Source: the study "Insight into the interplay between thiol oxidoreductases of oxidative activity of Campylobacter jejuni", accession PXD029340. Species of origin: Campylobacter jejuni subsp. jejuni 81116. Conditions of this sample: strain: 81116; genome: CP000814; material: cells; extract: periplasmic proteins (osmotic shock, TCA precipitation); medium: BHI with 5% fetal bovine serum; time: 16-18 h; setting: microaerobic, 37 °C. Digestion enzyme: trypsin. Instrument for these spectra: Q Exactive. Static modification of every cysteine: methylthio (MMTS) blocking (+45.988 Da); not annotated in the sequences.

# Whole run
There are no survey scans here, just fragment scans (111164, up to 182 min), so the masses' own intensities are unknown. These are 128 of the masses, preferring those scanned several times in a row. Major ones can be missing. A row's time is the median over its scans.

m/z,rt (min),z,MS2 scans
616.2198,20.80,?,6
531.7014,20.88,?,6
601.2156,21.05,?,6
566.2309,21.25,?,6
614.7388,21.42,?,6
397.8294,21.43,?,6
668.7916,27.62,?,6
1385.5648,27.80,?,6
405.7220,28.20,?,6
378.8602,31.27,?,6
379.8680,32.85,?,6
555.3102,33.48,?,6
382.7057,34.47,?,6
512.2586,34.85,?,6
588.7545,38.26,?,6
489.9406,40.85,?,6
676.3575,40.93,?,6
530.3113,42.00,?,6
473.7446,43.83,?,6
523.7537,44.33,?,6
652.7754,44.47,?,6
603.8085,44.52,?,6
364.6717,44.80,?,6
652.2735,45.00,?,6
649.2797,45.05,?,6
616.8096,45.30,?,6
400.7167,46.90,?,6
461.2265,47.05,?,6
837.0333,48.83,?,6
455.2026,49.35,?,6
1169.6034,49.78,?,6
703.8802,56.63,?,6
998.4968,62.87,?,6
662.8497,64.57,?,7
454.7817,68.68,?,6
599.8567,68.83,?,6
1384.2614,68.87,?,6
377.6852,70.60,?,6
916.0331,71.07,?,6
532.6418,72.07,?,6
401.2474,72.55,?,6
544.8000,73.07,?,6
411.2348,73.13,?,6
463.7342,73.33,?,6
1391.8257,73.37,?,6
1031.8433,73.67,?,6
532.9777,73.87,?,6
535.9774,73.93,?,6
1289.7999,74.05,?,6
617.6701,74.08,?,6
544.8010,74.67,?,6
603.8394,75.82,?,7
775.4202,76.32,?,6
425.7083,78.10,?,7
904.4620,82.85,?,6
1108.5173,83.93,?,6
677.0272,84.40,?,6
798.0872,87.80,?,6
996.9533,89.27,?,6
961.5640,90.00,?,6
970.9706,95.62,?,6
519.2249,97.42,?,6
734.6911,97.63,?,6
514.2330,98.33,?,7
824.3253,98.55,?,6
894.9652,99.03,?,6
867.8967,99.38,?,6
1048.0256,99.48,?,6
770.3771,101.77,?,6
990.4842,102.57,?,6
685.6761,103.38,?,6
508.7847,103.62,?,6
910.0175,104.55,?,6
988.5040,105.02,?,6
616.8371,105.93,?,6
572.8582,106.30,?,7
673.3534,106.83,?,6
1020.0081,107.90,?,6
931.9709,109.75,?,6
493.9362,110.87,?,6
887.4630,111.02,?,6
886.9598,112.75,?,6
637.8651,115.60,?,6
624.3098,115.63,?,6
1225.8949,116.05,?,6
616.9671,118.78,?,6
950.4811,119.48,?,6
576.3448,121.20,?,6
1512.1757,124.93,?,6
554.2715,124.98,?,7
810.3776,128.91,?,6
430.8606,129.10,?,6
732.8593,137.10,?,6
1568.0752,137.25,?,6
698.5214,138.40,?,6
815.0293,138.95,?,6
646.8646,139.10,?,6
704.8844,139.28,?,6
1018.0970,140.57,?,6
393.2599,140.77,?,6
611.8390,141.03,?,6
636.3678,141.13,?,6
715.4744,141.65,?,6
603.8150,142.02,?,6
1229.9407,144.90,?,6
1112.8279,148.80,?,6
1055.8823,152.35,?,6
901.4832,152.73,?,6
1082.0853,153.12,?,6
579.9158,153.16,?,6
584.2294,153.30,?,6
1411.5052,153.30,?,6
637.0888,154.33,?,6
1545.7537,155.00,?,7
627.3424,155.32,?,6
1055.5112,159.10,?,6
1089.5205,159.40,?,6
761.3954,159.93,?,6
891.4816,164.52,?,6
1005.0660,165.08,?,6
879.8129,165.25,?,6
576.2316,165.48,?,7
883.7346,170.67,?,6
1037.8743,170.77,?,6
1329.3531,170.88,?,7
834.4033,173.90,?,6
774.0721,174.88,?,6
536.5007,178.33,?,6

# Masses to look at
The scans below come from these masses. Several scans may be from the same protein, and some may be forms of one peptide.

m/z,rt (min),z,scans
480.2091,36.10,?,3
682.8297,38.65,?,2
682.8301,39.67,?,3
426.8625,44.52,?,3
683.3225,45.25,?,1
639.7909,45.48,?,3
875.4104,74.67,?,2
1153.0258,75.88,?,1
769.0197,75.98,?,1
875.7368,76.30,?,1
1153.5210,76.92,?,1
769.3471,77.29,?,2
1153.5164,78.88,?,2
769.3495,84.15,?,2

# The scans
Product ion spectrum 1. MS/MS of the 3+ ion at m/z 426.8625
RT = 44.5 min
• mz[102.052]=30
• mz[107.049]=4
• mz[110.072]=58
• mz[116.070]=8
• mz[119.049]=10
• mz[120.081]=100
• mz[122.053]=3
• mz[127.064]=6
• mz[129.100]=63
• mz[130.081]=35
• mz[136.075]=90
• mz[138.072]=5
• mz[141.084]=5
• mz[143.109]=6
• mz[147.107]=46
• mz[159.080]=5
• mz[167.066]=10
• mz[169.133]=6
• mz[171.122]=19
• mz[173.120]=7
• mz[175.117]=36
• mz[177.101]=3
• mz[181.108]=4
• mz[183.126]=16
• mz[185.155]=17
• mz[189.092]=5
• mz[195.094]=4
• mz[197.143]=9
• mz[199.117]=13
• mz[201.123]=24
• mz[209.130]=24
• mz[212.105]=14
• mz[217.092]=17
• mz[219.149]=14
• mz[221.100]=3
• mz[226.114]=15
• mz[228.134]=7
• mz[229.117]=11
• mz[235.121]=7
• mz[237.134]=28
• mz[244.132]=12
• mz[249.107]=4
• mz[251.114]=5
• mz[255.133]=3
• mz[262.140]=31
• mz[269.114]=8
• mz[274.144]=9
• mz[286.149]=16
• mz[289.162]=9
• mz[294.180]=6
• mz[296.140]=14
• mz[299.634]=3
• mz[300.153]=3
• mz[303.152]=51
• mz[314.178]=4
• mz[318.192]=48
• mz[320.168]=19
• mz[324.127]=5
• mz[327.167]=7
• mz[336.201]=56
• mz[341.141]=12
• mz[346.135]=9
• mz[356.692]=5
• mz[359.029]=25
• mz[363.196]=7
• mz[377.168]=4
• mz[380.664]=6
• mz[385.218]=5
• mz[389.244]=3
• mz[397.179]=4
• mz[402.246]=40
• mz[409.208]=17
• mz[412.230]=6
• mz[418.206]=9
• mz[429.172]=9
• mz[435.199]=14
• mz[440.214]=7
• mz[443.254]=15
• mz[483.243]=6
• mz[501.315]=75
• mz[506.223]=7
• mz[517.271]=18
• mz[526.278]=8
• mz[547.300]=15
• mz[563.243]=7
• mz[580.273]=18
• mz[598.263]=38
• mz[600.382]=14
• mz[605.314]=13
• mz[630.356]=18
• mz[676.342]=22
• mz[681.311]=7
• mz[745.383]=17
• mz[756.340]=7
Labelled peaks: 262.140 = y2 +DK, 409.208 = y3 +F, 580.273 = y5 +GN, 681.311 = y6 +T, 320.168 = b2 +YR, 483.243 = b3 +Y, 598.263 = b4 +D, 299.634 = b4^2+, 756.340 = b6 +TG, 244.132 = y2-H2O, 506.223 = y4-NH3, 563.243 = y5-NH3, 435.199 = internal RYD, 120.081 = immonium F, 136.075 = immonium Y
Top candidate: YRYDTGNFDK - high
Source protein: Major outer membrane protein (porA, P80672)

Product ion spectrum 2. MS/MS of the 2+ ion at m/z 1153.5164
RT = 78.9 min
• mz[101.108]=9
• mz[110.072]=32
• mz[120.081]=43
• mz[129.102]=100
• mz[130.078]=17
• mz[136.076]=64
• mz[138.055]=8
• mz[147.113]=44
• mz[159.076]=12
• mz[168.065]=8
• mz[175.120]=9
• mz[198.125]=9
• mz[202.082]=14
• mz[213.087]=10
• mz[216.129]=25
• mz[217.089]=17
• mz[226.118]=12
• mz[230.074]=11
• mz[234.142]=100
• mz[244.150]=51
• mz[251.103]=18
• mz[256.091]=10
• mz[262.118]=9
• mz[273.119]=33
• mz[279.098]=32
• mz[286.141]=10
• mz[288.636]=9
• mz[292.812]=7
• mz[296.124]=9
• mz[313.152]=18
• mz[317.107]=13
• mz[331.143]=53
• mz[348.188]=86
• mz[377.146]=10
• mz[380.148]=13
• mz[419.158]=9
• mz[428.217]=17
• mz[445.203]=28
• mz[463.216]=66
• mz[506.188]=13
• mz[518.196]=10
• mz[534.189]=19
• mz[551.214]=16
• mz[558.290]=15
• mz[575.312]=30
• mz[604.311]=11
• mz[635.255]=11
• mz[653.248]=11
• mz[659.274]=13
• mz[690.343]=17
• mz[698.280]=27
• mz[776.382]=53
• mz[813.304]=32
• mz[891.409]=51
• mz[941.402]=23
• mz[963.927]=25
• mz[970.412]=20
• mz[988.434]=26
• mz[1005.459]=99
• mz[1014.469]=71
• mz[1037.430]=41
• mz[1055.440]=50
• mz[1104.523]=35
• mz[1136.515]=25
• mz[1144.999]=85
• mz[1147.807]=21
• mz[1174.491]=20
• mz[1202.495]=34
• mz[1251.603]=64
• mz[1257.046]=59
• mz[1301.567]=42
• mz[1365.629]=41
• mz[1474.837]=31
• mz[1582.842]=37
Labelled peaks: 147.113 = y1 +K, 234.142 = y2 +S, 348.188 = y3 +N, 575.312 = y5 +LN, 776.382 = y7 +SN, 1005.459 = y9 +DN, 1104.523 = y10 +V, 1251.603 = y11 +F, 1365.629 = y12 +N, 1014.469 = y18^2+, 279.098 = b2 +YD, 380.148 = b3 +T, 551.214 = b5 +GN, 698.280 = b6 +F, 813.304 = b7 +D, 941.402 = b8 +K, 1055.440 = b9 +N, 1202.495 = b10 +F, 1301.567 = b11 +V, 129.102 = y1-H2O, 445.203 = y4-NH3, 558.290 = y5-NH3, 988.434 = y9-NH3, 419.158 = b4-H2O, 534.189 = b5-NH3, 1037.430 = b9-H2O, 251.103 = a2, 1144.999 = prec-NH3^2+, 159.076 = internal TG, 202.082 = internal NS, 230.074 = internal DN, 262.118 = internal NF, 273.119 = internal TGN, 317.107 = internal DNS, 377.146 = internal NFD, 101.108 = immonium K, 120.081 = immonium F, 136.076 = immonium Y
Top candidate: YDTGNFDKNFVDNSNLNNSK - high
Source protein: Major outer membrane protein (porA, P80672) (or a close relative)

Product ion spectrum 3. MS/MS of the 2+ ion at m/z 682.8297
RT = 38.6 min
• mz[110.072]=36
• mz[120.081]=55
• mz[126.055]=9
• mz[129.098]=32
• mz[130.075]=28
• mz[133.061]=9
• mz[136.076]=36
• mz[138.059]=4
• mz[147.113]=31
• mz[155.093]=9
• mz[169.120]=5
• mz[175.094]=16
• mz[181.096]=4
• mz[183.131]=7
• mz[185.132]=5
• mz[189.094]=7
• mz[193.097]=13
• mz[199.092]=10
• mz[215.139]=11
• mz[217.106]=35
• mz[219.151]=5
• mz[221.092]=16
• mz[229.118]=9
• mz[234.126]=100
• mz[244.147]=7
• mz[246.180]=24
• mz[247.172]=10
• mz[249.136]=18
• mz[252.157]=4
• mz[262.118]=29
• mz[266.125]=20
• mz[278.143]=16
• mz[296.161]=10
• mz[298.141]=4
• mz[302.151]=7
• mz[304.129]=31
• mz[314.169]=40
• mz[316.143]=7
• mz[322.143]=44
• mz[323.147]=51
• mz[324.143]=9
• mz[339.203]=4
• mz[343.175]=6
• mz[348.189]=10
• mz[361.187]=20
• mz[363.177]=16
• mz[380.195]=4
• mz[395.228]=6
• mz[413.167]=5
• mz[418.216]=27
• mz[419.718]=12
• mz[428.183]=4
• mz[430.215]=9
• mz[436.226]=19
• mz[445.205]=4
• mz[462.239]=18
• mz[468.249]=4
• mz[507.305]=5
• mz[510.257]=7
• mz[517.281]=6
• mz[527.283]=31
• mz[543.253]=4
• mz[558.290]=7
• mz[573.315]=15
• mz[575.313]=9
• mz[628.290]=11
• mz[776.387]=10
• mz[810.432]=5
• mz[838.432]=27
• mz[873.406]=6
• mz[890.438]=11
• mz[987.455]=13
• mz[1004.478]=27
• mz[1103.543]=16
Labelled peaks: 147.113 = y1 +K, 348.189 = y3 +NS, 575.313 = y5 +LN, 776.387 = y7 +SN, 890.438 = y8 +N, 1004.478 = y9 +N, 1103.543 = y10 +V, 262.118 = b2 +NF, 361.187 = b3 +V, 445.205 = y4-NH3, 558.290 = y5-NH3, 873.406 = y8-NH3, 987.455 = y9-NH3, 343.175 = b3-H2O, 234.126 = a2, 120.081 = immonium F
Top candidate: NFVNNSNLNNSK - high
Source protein: Major outer membrane protein (porA, P80672)

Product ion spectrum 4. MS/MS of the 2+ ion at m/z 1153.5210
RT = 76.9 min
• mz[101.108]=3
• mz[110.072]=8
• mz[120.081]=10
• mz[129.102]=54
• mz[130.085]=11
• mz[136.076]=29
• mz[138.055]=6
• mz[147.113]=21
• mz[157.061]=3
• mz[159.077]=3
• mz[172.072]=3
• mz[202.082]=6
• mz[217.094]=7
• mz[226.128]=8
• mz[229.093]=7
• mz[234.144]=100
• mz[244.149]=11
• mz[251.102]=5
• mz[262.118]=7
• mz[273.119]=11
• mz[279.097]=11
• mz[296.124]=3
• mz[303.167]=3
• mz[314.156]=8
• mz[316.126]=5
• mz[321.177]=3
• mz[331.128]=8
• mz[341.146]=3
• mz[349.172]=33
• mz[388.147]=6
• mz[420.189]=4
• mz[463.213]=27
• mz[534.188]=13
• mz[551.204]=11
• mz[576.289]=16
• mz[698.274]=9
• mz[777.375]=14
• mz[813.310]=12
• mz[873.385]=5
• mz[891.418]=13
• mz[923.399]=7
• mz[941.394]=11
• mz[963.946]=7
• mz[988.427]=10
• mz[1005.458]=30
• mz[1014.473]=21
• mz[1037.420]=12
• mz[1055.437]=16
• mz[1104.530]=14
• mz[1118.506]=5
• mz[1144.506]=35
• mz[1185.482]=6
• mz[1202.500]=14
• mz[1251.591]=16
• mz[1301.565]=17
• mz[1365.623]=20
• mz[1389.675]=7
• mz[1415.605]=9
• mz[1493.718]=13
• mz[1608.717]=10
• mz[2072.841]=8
The same precursor as scan 2, but 2 min earlier. The peaks in common include scan 2's b11, y1, y2, y9, y10, y11, y12 and y18^2+.
Labelled peaks: 147.113 = y1 +K, 234.144 = y2 +S, 1005.458 = y9, 1104.530 = y10 +V, 1251.591 = y11 +F, 1365.623 = y12 +N, 1493.718 = y13 +K, 963.946 = y17^2+, 1014.473 = y18^2+ +T, 279.097 = b2 +YD, 551.204 = b5 +TGN, 698.274 = b6 +F, 813.310 = b7 +D, 941.394 = b8 +K, 1055.437 = b9 +N, 1202.500 = b10 +F, 1301.565 = b11 +V, 129.102 = y1-H2O, 130.085 = y1-NH3, 988.427 = y9-NH3, 534.188 = b5-NH3, 923.399 = b8-H2O, 1037.420 = b9-H2O, 1185.482 = b10-NH3, 251.102 = a2, 1144.506 = prec-H2O^2+, 159.077 = internal TG, 172.072 = internal GN, 202.082 = internal NS, 229.093 = internal NN, 262.118 = internal NF, 273.119 = internal TGN, 316.126 = internal NSN, 388.147 = internal DTGN, 420.189 = internal TGNF, 101.108 = immonium K, 120.081 = immonium F, 136.076 = immonium Y
Top candidate: YDTGNFDKNFVDNSNLNNSK - high
Source protein: Major outer membrane protein (porA, P80672) (or a close relative)

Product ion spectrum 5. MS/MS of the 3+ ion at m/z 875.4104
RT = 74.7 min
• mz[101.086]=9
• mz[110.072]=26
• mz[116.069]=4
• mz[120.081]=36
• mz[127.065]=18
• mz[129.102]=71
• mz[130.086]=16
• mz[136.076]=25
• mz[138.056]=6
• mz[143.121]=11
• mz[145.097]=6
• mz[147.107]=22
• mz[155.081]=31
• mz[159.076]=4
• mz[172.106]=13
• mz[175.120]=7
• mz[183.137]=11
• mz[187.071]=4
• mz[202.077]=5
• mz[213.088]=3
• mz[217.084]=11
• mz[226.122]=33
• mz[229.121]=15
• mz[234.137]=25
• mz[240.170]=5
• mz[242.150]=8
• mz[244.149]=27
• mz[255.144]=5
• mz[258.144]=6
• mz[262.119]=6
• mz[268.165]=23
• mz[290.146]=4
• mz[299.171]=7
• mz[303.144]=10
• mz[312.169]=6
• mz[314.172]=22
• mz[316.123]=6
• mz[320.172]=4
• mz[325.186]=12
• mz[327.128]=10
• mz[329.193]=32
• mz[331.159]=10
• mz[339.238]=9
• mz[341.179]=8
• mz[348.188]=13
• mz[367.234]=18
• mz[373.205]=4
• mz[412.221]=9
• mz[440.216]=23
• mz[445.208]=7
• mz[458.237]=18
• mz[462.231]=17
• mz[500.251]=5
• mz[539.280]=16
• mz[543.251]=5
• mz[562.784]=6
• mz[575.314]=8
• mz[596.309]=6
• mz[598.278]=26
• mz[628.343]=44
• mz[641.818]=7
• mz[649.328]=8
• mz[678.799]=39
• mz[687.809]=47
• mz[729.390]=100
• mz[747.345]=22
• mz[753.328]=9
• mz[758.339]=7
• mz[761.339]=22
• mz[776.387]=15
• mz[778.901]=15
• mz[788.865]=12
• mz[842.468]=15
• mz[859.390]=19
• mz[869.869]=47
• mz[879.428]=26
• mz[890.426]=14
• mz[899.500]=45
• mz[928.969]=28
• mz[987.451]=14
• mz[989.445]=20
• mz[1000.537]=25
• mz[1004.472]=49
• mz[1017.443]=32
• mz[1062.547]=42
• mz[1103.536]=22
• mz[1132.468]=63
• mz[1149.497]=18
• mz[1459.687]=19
Relative to scan 3, this peptide measures about 1259.56 Da heavier. Shared peaks include scan 3's y3, y5, y7, y8, y9 and y10.
Labelled peaks: 348.188 = y3 +NSK, 462.231 = y4 +N, 575.314 = y5 +L, 776.387 = y7 +SN, 890.426 = y8 +N, 1004.472 = y9 +N, 1103.536 = y10 +V, 320.172 = b2 +YR, 1017.443 = b8, 1132.468 = b9 +D, 687.809 = b11^2+ +KN, 761.339 = b12^2+ +F, 129.102 = y1-H2O, 130.086 = y1-NH3, 331.159 = y3-NH3, 445.208 = y4-NH3, 987.451 = y9-NH3, 303.144 = b2-NH3, 678.799 = b11-H2O^2+, 859.390 = b14-NH3^2+, 989.445 = a8, 316.123 = internal NNS, 120.081 = immonium F, 136.076 = immonium Y
Top candidate: YRYDTGNFDKNFVNNSNLNNSK - high
Source protein: Major outer membrane protein (porA, P80672)

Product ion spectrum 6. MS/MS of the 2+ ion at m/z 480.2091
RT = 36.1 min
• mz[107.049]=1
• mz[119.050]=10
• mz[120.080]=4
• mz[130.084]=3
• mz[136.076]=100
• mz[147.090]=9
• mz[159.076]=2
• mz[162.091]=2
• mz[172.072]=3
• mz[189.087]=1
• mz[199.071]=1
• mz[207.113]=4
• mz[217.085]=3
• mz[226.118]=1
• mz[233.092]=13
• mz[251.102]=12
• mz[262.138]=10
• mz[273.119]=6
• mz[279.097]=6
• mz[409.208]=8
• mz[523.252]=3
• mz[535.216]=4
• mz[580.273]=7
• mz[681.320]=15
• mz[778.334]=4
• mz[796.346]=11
Relative to scan 1, this peptide measures about 319.16 Da lighter. The peaks in common include scan 1's y2, y3, y5 and y6. Moved by the same mass: that scan's b4 to 279.097 (b2 here).
Labelled peaks: 262.138 = y2 +DK, 409.208 = y3 +F, 523.252 = y4 +N, 580.273 = y5 +G, 681.320 = y6 +T, 796.346 = y7 +D, 279.097 = b2 +YD, 130.084 = y1-NH3, 778.334 = y7-H2O, 251.102 = a2, 159.076 = internal TG, 172.072 = internal GN, 273.119 = internal TGN, 120.080 = immonium F, 136.076 = immonium Y
Top candidate: YDTGNFDK - high
Source protein: Major outer membrane protein (porA, P80672)

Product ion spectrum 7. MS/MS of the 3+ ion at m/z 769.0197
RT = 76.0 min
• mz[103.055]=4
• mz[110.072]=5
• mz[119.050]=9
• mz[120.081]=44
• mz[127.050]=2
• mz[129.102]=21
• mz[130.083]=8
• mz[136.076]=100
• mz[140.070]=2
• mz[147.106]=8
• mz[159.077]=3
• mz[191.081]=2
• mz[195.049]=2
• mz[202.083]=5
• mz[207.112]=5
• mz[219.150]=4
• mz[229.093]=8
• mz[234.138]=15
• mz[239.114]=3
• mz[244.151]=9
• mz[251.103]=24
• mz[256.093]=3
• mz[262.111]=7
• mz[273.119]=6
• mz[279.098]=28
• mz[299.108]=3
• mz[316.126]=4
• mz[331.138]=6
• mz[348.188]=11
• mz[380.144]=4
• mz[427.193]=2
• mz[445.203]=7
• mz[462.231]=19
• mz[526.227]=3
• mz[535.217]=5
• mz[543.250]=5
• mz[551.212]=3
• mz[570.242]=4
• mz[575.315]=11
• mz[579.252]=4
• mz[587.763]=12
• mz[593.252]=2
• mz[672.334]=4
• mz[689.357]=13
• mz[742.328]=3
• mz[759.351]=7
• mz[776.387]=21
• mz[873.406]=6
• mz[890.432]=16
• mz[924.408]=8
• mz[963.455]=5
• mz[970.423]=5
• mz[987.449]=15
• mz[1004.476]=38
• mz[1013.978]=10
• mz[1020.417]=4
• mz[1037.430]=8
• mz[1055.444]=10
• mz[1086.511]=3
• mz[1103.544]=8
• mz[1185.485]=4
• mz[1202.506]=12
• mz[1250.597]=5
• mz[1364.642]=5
Against scan 5, the neutral mass is about 319.17 Da lighter. Recurring here: that scan's y3, y4, y5, y7, y8, y9 and y10.
Labelled peaks: 348.188 = y3 +NSK, 462.231 = y4 +N, 575.315 = y5 +L, 689.357 = y6 +N, 776.387 = y7 +S, 890.432 = y8 +N, 1004.476 = y9 +N, 1103.544 = y10 +V, 1250.597 = y11 +F, 1364.642 = y12 +N, 963.455 = y17^2+, 1013.978 = y18^2+ +T, 279.098 = b2 +YD, 380.144 = b3 +T, 551.212 = b5 +GN, 1055.444 = b9, 1202.506 = b10 +F, 129.102 = y1-H2O, 445.203 = y4-NH3, 672.334 = y6-NH3, 873.406 = y8-NH3, 987.449 = y9-NH3, 1086.511 = y10-NH3, 1037.430 = b9-H2O, 1185.485 = b10-NH3, 593.252 = b10-NH3^2+, 970.423 = b17-H2O^2+, 251.103 = a2, 159.077 = internal TG, 202.083 = internal NS, 229.093 = internal NN, 273.119 = internal TGN, 316.126 = internal NNS, 120.081 = immonium F, 136.076 = immonium Y
Top candidate: YDTGNFDKNFVNNSNLNNSK - high
Source protein: Major outer membrane protein (porA, P80672)

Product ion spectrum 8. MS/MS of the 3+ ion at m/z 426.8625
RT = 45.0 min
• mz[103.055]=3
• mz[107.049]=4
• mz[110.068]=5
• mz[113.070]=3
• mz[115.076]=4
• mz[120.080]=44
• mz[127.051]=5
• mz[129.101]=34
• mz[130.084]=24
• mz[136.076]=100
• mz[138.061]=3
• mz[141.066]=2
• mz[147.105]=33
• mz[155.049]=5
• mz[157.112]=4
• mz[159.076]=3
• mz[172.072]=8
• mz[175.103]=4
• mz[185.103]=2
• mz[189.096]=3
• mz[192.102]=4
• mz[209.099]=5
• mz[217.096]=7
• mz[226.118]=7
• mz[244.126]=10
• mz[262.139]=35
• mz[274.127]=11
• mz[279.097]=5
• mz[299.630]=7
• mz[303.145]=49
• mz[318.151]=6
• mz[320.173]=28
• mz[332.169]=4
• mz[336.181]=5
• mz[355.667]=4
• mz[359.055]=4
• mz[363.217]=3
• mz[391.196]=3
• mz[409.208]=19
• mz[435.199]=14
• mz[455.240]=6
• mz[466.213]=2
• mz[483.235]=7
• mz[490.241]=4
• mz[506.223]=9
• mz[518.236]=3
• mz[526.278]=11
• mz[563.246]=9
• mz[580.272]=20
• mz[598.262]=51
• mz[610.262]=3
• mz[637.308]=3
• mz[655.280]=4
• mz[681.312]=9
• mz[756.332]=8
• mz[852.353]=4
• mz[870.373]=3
Same precursor as scan 1. The peaks in common include that scan's b2, b3, b4, b6, y2, y3 and y5.
Labelled peaks: 262.139 = y2 +DK, 409.208 = y3 +F, 580.272 = y5 +GN, 320.173 = b2 +YR, 483.235 = b3 +Y, 598.262 = b4 +D, 756.332 = b6 +TG, 870.373 = b7 +N, 129.101 = y1-H2O, 130.084 = y1-NH3, 244.126 = y2-H2O, 391.196 = y3-H2O, 506.223 = y4-NH3, 563.246 = y5-NH3, 303.145 = b2-NH3, 466.213 = b3-NH3, 455.240 = a3, 141.066 = internal TG-H2O, 159.076 = internal TG, 172.072 = internal GN, 279.097 = internal YD, 435.199 = internal RYD, 120.080 = immonium F, 136.076 = immonium Y
Top candidate: YRYDTGNFDK - high
Source protein: Major outer membrane protein (porA, P80672)

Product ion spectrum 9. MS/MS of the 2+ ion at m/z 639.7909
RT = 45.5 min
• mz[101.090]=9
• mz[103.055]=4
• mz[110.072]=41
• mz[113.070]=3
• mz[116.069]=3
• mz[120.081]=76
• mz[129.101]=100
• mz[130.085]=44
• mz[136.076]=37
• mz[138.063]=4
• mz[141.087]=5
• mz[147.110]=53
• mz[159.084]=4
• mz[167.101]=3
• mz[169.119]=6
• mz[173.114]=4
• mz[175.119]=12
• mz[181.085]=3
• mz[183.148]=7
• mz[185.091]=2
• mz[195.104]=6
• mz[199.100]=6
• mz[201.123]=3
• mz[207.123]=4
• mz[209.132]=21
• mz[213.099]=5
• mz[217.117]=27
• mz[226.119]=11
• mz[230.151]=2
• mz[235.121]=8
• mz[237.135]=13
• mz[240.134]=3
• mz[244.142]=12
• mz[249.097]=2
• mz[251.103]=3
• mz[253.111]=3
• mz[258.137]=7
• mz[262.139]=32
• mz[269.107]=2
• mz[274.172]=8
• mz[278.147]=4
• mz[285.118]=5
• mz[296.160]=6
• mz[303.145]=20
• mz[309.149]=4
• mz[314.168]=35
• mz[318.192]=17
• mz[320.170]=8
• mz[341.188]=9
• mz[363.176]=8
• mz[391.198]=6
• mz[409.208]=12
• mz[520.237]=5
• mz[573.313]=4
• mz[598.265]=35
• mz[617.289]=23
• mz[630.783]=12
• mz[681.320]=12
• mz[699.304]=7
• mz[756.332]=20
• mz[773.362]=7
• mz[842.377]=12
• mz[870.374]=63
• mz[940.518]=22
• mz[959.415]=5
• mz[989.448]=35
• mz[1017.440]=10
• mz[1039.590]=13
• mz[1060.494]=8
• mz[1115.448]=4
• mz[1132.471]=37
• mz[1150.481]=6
Same neutral mass as scan 1, in a different charge state. Shared peaks include scan 1's b2, b4, b6, y2, y3 and y6.
Labelled peaks: 262.139 = y2 +DK, 409.208 = y3 +F, 681.320 = y6 +TGN, 959.415 = y8 +YD, 320.170 = b2 +YR, 598.265 = b4 +YD, 699.304 = b5 +T, 756.332 = b6 +G, 870.374 = b7 +N, 1017.440 = b8 +F, 1132.471 = b9 +D, 129.101 = y1-H2O, 130.085 = y1-NH3, 391.198 = y3-H2O, 303.145 = b2-NH3, 1115.448 = b9-NH3, 842.377 = a7, 989.448 = a8, 630.783 = prec-H2O^2+, 120.081 = immonium F, 136.076 = immonium Y
Top candidate: YRYDTGNFDK - high
Source protein: Major outer membrane protein (porA, P80672)

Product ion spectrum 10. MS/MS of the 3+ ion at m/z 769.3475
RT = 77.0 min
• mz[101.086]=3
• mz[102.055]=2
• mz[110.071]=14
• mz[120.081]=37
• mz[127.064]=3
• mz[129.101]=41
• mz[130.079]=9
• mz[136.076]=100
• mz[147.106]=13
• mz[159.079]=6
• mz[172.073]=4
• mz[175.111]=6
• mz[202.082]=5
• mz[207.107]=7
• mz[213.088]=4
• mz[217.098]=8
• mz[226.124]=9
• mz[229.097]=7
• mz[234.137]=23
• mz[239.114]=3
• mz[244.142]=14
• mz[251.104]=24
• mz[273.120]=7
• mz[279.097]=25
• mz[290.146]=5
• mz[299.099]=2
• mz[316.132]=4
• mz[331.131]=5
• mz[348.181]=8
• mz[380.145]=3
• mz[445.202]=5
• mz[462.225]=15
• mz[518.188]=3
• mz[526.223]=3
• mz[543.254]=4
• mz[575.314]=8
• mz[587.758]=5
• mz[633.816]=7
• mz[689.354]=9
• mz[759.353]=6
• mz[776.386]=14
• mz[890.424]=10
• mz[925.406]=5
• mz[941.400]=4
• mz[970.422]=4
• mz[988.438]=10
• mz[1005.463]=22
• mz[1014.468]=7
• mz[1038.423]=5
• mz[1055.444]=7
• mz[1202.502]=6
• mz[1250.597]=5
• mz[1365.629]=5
Same neutral mass as scan 2, in a different charge state, but 2 min earlier. Shared peaks include scan 2's b9, b10, y3, y5, y7, y9, y12 and y18^2+.
Labelled peaks: 348.181 = y3 +NSK, 462.225 = y4 +N, 575.314 = y5 +L, 689.354 = y6 +N, 776.386 = y7 +S, 890.424 = y8 +N, 1005.463 = y9 +D, 1365.629 = y12 +NFV, 1014.468 = y18^2+, 279.097 = b2 +YD, 380.145 = b3 +T, 941.400 = b8, 1055.444 = b9 +N, 1202.502 = b10 +F, 129.101 = y1-H2O, 445.202 = y4-NH3, 759.353 = y7-NH3, 988.438 = y9-NH3, 1038.423 = b9-NH3, 251.104 = a2, 172.073 = internal GN, 202.082 = internal NS, 273.120 = internal TGN, 120.081 = immonium F, 136.076 = immonium Y
Top candidate: YDTGNFDKNFVDNSNLNNSK - high
Source protein: Major outer membrane protein (porA, P80672) (or a close relative)

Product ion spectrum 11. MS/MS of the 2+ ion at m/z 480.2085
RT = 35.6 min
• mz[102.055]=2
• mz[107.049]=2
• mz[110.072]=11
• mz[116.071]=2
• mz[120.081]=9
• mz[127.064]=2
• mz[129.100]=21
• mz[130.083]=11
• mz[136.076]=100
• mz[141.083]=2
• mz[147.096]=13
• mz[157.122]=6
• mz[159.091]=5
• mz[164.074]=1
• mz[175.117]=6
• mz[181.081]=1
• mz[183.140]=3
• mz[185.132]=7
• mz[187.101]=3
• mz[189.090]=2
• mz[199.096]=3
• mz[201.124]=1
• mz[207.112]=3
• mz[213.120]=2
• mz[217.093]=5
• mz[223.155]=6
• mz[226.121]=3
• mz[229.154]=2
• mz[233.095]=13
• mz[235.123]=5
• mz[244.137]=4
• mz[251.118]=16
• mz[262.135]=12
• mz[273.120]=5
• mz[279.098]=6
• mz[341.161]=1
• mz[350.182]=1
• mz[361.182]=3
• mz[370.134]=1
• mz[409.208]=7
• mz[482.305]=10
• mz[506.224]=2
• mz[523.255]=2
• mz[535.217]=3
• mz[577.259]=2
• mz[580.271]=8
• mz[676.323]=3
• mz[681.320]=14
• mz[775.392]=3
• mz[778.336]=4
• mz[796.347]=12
The same precursor as scan 6. The peaks in common include that scan's b2, y3, y4, y5, y6 and y7.
Labelled peaks: 409.208 = y3 +FDK, 523.255 = y4 +N, 580.271 = y5 +G, 681.320 = y6 +T, 341.161 = y6^2+, 796.347 = y7 +D, 279.098 = b2 +YD, 129.100 = y1-H2O, 506.224 = y4-NH3, 778.336 = y7-H2O, 273.120 = internal TGN, 120.081 = immonium F, 136.076 = immonium Y
Top candidate: YDTGNFDK - high
Source protein: Major outer membrane protein (porA, P80672)

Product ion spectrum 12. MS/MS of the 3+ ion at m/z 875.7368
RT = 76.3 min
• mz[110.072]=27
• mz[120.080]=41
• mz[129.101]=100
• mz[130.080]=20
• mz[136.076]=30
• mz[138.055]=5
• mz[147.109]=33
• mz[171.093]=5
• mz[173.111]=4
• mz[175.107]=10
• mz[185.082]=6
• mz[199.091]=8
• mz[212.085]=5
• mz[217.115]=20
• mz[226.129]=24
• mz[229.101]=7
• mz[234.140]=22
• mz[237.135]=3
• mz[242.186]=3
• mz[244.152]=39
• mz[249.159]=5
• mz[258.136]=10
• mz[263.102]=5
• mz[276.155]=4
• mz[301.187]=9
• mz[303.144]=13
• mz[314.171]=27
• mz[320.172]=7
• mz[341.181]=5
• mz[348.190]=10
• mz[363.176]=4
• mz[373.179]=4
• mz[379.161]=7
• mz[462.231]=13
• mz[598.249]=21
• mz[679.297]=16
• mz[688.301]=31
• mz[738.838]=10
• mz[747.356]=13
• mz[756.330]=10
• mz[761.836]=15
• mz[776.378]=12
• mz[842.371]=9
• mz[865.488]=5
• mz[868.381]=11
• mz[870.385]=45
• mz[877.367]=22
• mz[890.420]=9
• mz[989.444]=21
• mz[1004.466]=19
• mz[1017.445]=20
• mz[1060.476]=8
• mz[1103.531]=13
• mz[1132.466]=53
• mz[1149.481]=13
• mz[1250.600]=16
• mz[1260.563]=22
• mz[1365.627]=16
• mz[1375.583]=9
Relative to scan 4, this peptide measures about 319.16 Da heavier. Shared peaks include that scan's y2 and y12. Moved by the same mass: that scan's b5 to 870.385 (b7 here), b6 to 1017.445 (b8 here), b7 to 1132.466 (b9 here), b8 to 1260.563 (b10 here).
Labelled peaks: 234.140 = y2 +SK, 348.190 = y3 +N, 462.231 = y4 +N, 776.378 = y7 +SNL, 890.420 = y8 +N, 1365.627 = y12, 747.356 = y13^2+ +K, 320.172 = b2 +YR, 756.330 = b6, 870.385 = b7 +N, 1017.445 = b8 +F, 1132.466 = b9 +D, 1260.563 = b10 +K, 868.381 = b14^2+, 129.101 = y1-H2O, 217.115 = y2-NH3, 303.144 = b2-NH3, 679.297 = b11-NH3^2+, 989.444 = a8, 120.080 = immonium F, 136.076 = immonium Y
Top candidate: YRYDTGNFDKNFVDNSNLNNSK - high
Source protein: Major outer membrane protein (porA, P80672) (or a close relative)

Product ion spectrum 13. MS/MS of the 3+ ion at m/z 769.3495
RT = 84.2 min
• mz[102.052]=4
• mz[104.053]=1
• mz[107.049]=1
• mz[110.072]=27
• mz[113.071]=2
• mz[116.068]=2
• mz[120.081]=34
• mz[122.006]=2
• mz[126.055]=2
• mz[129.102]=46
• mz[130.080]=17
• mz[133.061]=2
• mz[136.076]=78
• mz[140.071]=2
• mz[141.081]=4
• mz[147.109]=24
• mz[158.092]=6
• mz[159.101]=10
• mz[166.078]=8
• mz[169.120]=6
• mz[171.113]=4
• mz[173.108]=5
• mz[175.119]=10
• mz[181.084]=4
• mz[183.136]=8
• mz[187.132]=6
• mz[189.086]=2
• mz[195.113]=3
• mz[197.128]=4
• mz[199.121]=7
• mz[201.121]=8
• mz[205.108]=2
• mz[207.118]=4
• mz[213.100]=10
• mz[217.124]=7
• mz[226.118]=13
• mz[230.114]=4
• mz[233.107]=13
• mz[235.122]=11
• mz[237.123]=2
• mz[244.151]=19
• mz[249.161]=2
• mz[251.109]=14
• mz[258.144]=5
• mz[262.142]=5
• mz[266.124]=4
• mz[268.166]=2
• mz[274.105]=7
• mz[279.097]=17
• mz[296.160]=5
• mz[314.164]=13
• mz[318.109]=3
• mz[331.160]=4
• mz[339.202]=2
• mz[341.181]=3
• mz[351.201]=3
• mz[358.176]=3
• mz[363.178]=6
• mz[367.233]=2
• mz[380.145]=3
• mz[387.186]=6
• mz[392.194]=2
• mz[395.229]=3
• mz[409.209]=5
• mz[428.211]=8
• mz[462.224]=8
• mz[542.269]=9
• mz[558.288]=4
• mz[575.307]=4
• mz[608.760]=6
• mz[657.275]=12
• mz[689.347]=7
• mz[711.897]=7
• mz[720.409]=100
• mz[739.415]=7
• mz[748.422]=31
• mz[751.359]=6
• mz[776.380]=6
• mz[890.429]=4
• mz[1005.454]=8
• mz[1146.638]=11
Same neutral mass as scan 4, in a different charge state, but 7 min later. The peaks in common include scan 4's b2, y1 and y9.
Labelled peaks: 147.109 = y1 +K, 462.224 = y4 +NNS, 575.307 = y5 +L, 689.347 = y6 +N, 776.380 = y7 +S, 890.429 = y8 +N, 1005.454 = y9 +D, 279.097 = b2 +YD, 380.145 = b3 +T, 129.102 = y1-H2O, 331.160 = y3-NH3, 558.288 = y5-NH3, 120.081 = immonium F, 136.076 = immonium Y
Top candidate: YDTGNFDKNFVDNSNLNNSK - fairly high
Source protein: Major outer membrane protein (porA, P80672) (or a close relative)

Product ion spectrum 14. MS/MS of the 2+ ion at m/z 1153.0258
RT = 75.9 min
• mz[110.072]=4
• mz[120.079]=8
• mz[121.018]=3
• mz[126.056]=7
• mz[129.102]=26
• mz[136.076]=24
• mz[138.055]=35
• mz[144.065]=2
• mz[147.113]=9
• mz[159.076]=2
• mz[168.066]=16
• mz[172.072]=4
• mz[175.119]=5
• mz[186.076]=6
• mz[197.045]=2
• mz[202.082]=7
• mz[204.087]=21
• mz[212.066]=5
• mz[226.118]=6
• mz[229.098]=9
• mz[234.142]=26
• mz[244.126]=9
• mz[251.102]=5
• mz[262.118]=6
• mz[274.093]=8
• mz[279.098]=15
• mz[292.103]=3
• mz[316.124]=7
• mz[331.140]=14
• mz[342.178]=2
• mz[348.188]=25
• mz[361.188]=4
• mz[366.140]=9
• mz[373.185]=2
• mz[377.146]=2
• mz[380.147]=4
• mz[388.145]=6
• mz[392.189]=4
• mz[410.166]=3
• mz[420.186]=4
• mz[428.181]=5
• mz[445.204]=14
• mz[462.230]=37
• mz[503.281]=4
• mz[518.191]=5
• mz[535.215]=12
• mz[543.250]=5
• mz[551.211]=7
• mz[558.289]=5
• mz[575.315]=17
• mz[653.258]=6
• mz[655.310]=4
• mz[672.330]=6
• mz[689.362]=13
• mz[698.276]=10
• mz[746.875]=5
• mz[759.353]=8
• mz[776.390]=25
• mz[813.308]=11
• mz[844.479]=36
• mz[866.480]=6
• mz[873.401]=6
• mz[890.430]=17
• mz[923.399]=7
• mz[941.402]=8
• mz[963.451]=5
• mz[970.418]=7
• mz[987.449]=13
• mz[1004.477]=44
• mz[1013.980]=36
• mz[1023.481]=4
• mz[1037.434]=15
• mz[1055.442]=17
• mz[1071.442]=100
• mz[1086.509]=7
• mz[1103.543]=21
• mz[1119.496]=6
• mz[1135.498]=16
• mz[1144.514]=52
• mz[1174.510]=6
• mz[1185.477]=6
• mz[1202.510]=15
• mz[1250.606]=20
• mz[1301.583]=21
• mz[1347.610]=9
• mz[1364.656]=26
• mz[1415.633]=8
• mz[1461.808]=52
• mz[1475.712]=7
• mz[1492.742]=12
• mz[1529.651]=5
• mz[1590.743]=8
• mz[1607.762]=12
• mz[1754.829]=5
Same neutral mass as scan 7, in a different charge state and at about the same time. Recurring here: that scan's y7, y8, y9, y10, y11, y12, y17^2+ and y18^2+.
Labelled peaks: 147.113 = y1 +K, 234.142 = y2 +S, 348.188 = y3 +N, 462.230 = y4 +N, 575.315 = y5 +L, 689.362 = y6 +N, 776.390 = y7 +S, 890.430 = y8 +N, 1004.477 = y9 +N, 1103.543 = y10 +V, 1250.606 = y11 +F, 1364.656 = y12 +N, 1492.742 = y13 +K, 746.875 = y13^2+, 1607.762 = y14 +D, 1754.829 = y15 +F, 963.451 = y17^2+ +GN, 1013.980 = y18^2+ +T, 279.098 = b2 +YD, 380.147 = b3 +T, 551.211 = b5 +GN, 698.276 = b6 +F, 813.308 = b7 +D, 941.402 = b8 +K, 1055.442 = b9 +N, 1202.510 = b10 +F, 1301.583 = b11 +V, 1415.633 = b12 +N, 1529.651 = b13 +N, 129.102 = y1-H2O, 445.204 = y4-NH3, 558.289 = y5-NH3, 672.330 = y6-NH3, 759.353 = y7-NH3, 873.401 = y8-NH3, 987.449 = y9-NH3, 1086.509 = y10-NH3, 1347.610 = y12-NH3, 1475.712 = y13-NH3, 1590.743 = y14-NH3, 923.399 = b8-H2O, 1037.434 = b9-H2O, 1185.477 = b10-NH3, 970.418 = b17-H2O^2+, 1071.442 = b19-NH3^2+, 251.102 = a2, 1174.510 = a10, 1144.514 = prec-NH3^2+, 159.076 = internal TG, 172.072 = internal GN, 202.082 = internal NS, 262.118 = internal NF, 316.124 = internal NNS, 342.178 = internal NLN, 361.188 = internal NFV, 377.146 = internal NFD, 388.145 = internal DTGN, 420.186 = internal TGNF, 120.079 = immonium F, 136.076 = immonium Y
Top candidate: YDTGNFDKNFVNNSNLNNSK - high
Source protein: Major outer membrane protein (porA, P80672)

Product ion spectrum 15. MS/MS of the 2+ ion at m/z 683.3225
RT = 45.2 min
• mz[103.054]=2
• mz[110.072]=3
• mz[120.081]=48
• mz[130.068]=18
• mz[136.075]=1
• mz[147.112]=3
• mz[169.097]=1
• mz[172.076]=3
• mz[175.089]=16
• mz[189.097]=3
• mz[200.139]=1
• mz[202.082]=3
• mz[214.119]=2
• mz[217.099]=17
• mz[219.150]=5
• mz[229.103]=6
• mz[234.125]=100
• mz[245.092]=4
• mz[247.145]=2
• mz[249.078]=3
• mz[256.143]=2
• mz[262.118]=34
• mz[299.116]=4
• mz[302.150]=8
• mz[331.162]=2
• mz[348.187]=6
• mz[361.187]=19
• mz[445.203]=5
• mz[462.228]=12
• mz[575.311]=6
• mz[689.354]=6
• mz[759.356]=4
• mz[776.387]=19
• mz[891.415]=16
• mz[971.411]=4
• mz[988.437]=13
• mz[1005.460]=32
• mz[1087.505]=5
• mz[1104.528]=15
Compared with scan 2, this peptide measures about 940.39 Da lighter. The peaks in common include that scan's y1, y3, y5, y7, y9 and y10. Shifted by that mass: scan 2's b11 to 361.187 (b3 here).
Labelled peaks: 147.112 = y1 +K, 348.187 = y3 +NS, 462.228 = y4 +N, 575.311 = y5 +L, 689.354 = y6 +N, 776.387 = y7 +S, 1005.460 = y9 +DN, 1104.528 = y10 +V, 262.118 = b2 +NF, 361.187 = b3 +V, 331.162 = y3-NH3, 445.203 = y4-NH3, 759.356 = y7-NH3, 988.437 = y9-NH3, 1087.505 = y10-NH3, 245.092 = b2-NH3, 234.125 = a2, 202.082 = internal NS, 219.150 = internal FV-CO, 247.145 = internal FV, 120.081 = immonium F
Top candidate: NFVDNSNLNNSK - fairly high; else NFVNDSNLNNSK - very low
Source protein: Major outer membrane protein (porA, P80672) (or a close relative)

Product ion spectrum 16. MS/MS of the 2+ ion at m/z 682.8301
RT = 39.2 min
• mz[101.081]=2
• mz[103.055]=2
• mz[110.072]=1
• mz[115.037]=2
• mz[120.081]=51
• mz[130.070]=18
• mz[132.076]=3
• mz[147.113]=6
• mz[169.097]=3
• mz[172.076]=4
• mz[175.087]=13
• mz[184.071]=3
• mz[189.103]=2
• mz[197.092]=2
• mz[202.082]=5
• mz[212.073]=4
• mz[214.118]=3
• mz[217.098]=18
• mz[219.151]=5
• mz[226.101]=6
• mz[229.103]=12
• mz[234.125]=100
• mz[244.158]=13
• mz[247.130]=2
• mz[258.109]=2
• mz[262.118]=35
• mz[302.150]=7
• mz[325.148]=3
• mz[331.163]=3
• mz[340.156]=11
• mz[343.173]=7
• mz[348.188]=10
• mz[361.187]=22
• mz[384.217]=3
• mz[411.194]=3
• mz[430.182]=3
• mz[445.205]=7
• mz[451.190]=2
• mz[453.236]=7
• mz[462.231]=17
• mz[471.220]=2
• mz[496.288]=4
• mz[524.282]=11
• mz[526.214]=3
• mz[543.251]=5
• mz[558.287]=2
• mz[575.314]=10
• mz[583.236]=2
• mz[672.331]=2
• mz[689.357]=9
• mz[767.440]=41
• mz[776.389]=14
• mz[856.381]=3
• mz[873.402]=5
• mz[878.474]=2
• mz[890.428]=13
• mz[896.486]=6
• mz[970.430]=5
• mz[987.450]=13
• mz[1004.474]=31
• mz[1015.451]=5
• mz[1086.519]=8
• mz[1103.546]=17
The same precursor as scan 3. Shared peaks include that scan's b3, y1, y3, y5, y7, y8, y9 and y10.
Labelled peaks: 147.113 = y1 +K, 348.188 = y3 +NS, 462.231 = y4 +N, 575.314 = y5 +L, 689.357 = y6 +N, 776.389 = y7 +S, 890.428 = y8 +N, 1004.474 = y9 +N, 1103.546 = y10 +V, 262.118 = b2 +NF, 361.187 = b3 +V, 331.163 = y3-NH3, 445.205 = y4-NH3, 558.287 = y5-NH3, 672.331 = y6-NH3, 873.402 = y8-NH3, 987.450 = y9-NH3, 1086.519 = y10-NH3, 343.173 = b3-H2O, 234.125 = a2, 184.071 = internal NS-H2O, 202.082 = internal NS, 214.118 = internal VN, 120.081 = immonium F
Top candidate: NFVNNSNLNNSK - high
Source protein: Major outer membrane protein (porA, P80672)

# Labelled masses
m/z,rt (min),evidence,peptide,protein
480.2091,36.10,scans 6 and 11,YDTGNFDK,porA
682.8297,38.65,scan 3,NFVNNSNLNNSK,porA
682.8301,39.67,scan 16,NFVNNSNLNNSK,porA
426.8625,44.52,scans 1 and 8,YRYDTGNFDK,porA
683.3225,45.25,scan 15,NFVDNSNLNNSK,porA (or a close relative)
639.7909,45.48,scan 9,YRYDTGNFDK,porA
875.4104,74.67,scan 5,YRYDTGNFDKNFVNNSNLNNSK,porA
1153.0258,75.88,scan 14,YDTGNFDKNFVNNSNLNNSK,porA
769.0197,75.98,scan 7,YDTGNFDKNFVNNSNLNNSK,porA
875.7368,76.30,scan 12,YRYDTGNFDKNFVDNSNLNNSK,porA (or a close relative)
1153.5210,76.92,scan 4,YDTGNFDKNFVDNSNLNNSK,porA (or a close relative)
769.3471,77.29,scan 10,YDTGNFDKNFVDNSNLNNSK,porA (or a close relative)
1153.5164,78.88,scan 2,YDTGNFDKNFVDNSNLNNSK,porA (or a close relative)
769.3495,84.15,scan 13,YDTGNFDKNFVDNSNLNNSK,porA (or a close relative)

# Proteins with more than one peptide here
- Scans 1, 2, 3, 4, 5, 6, 7, 8, 9, 10, 11, 12, 13, 14, 15 and 16: 8 peptides of Major outer membrane protein (porA, P80672). These scans cover residues 40-61 of its 424 residues. 3 of the peptides could also come from a close relative.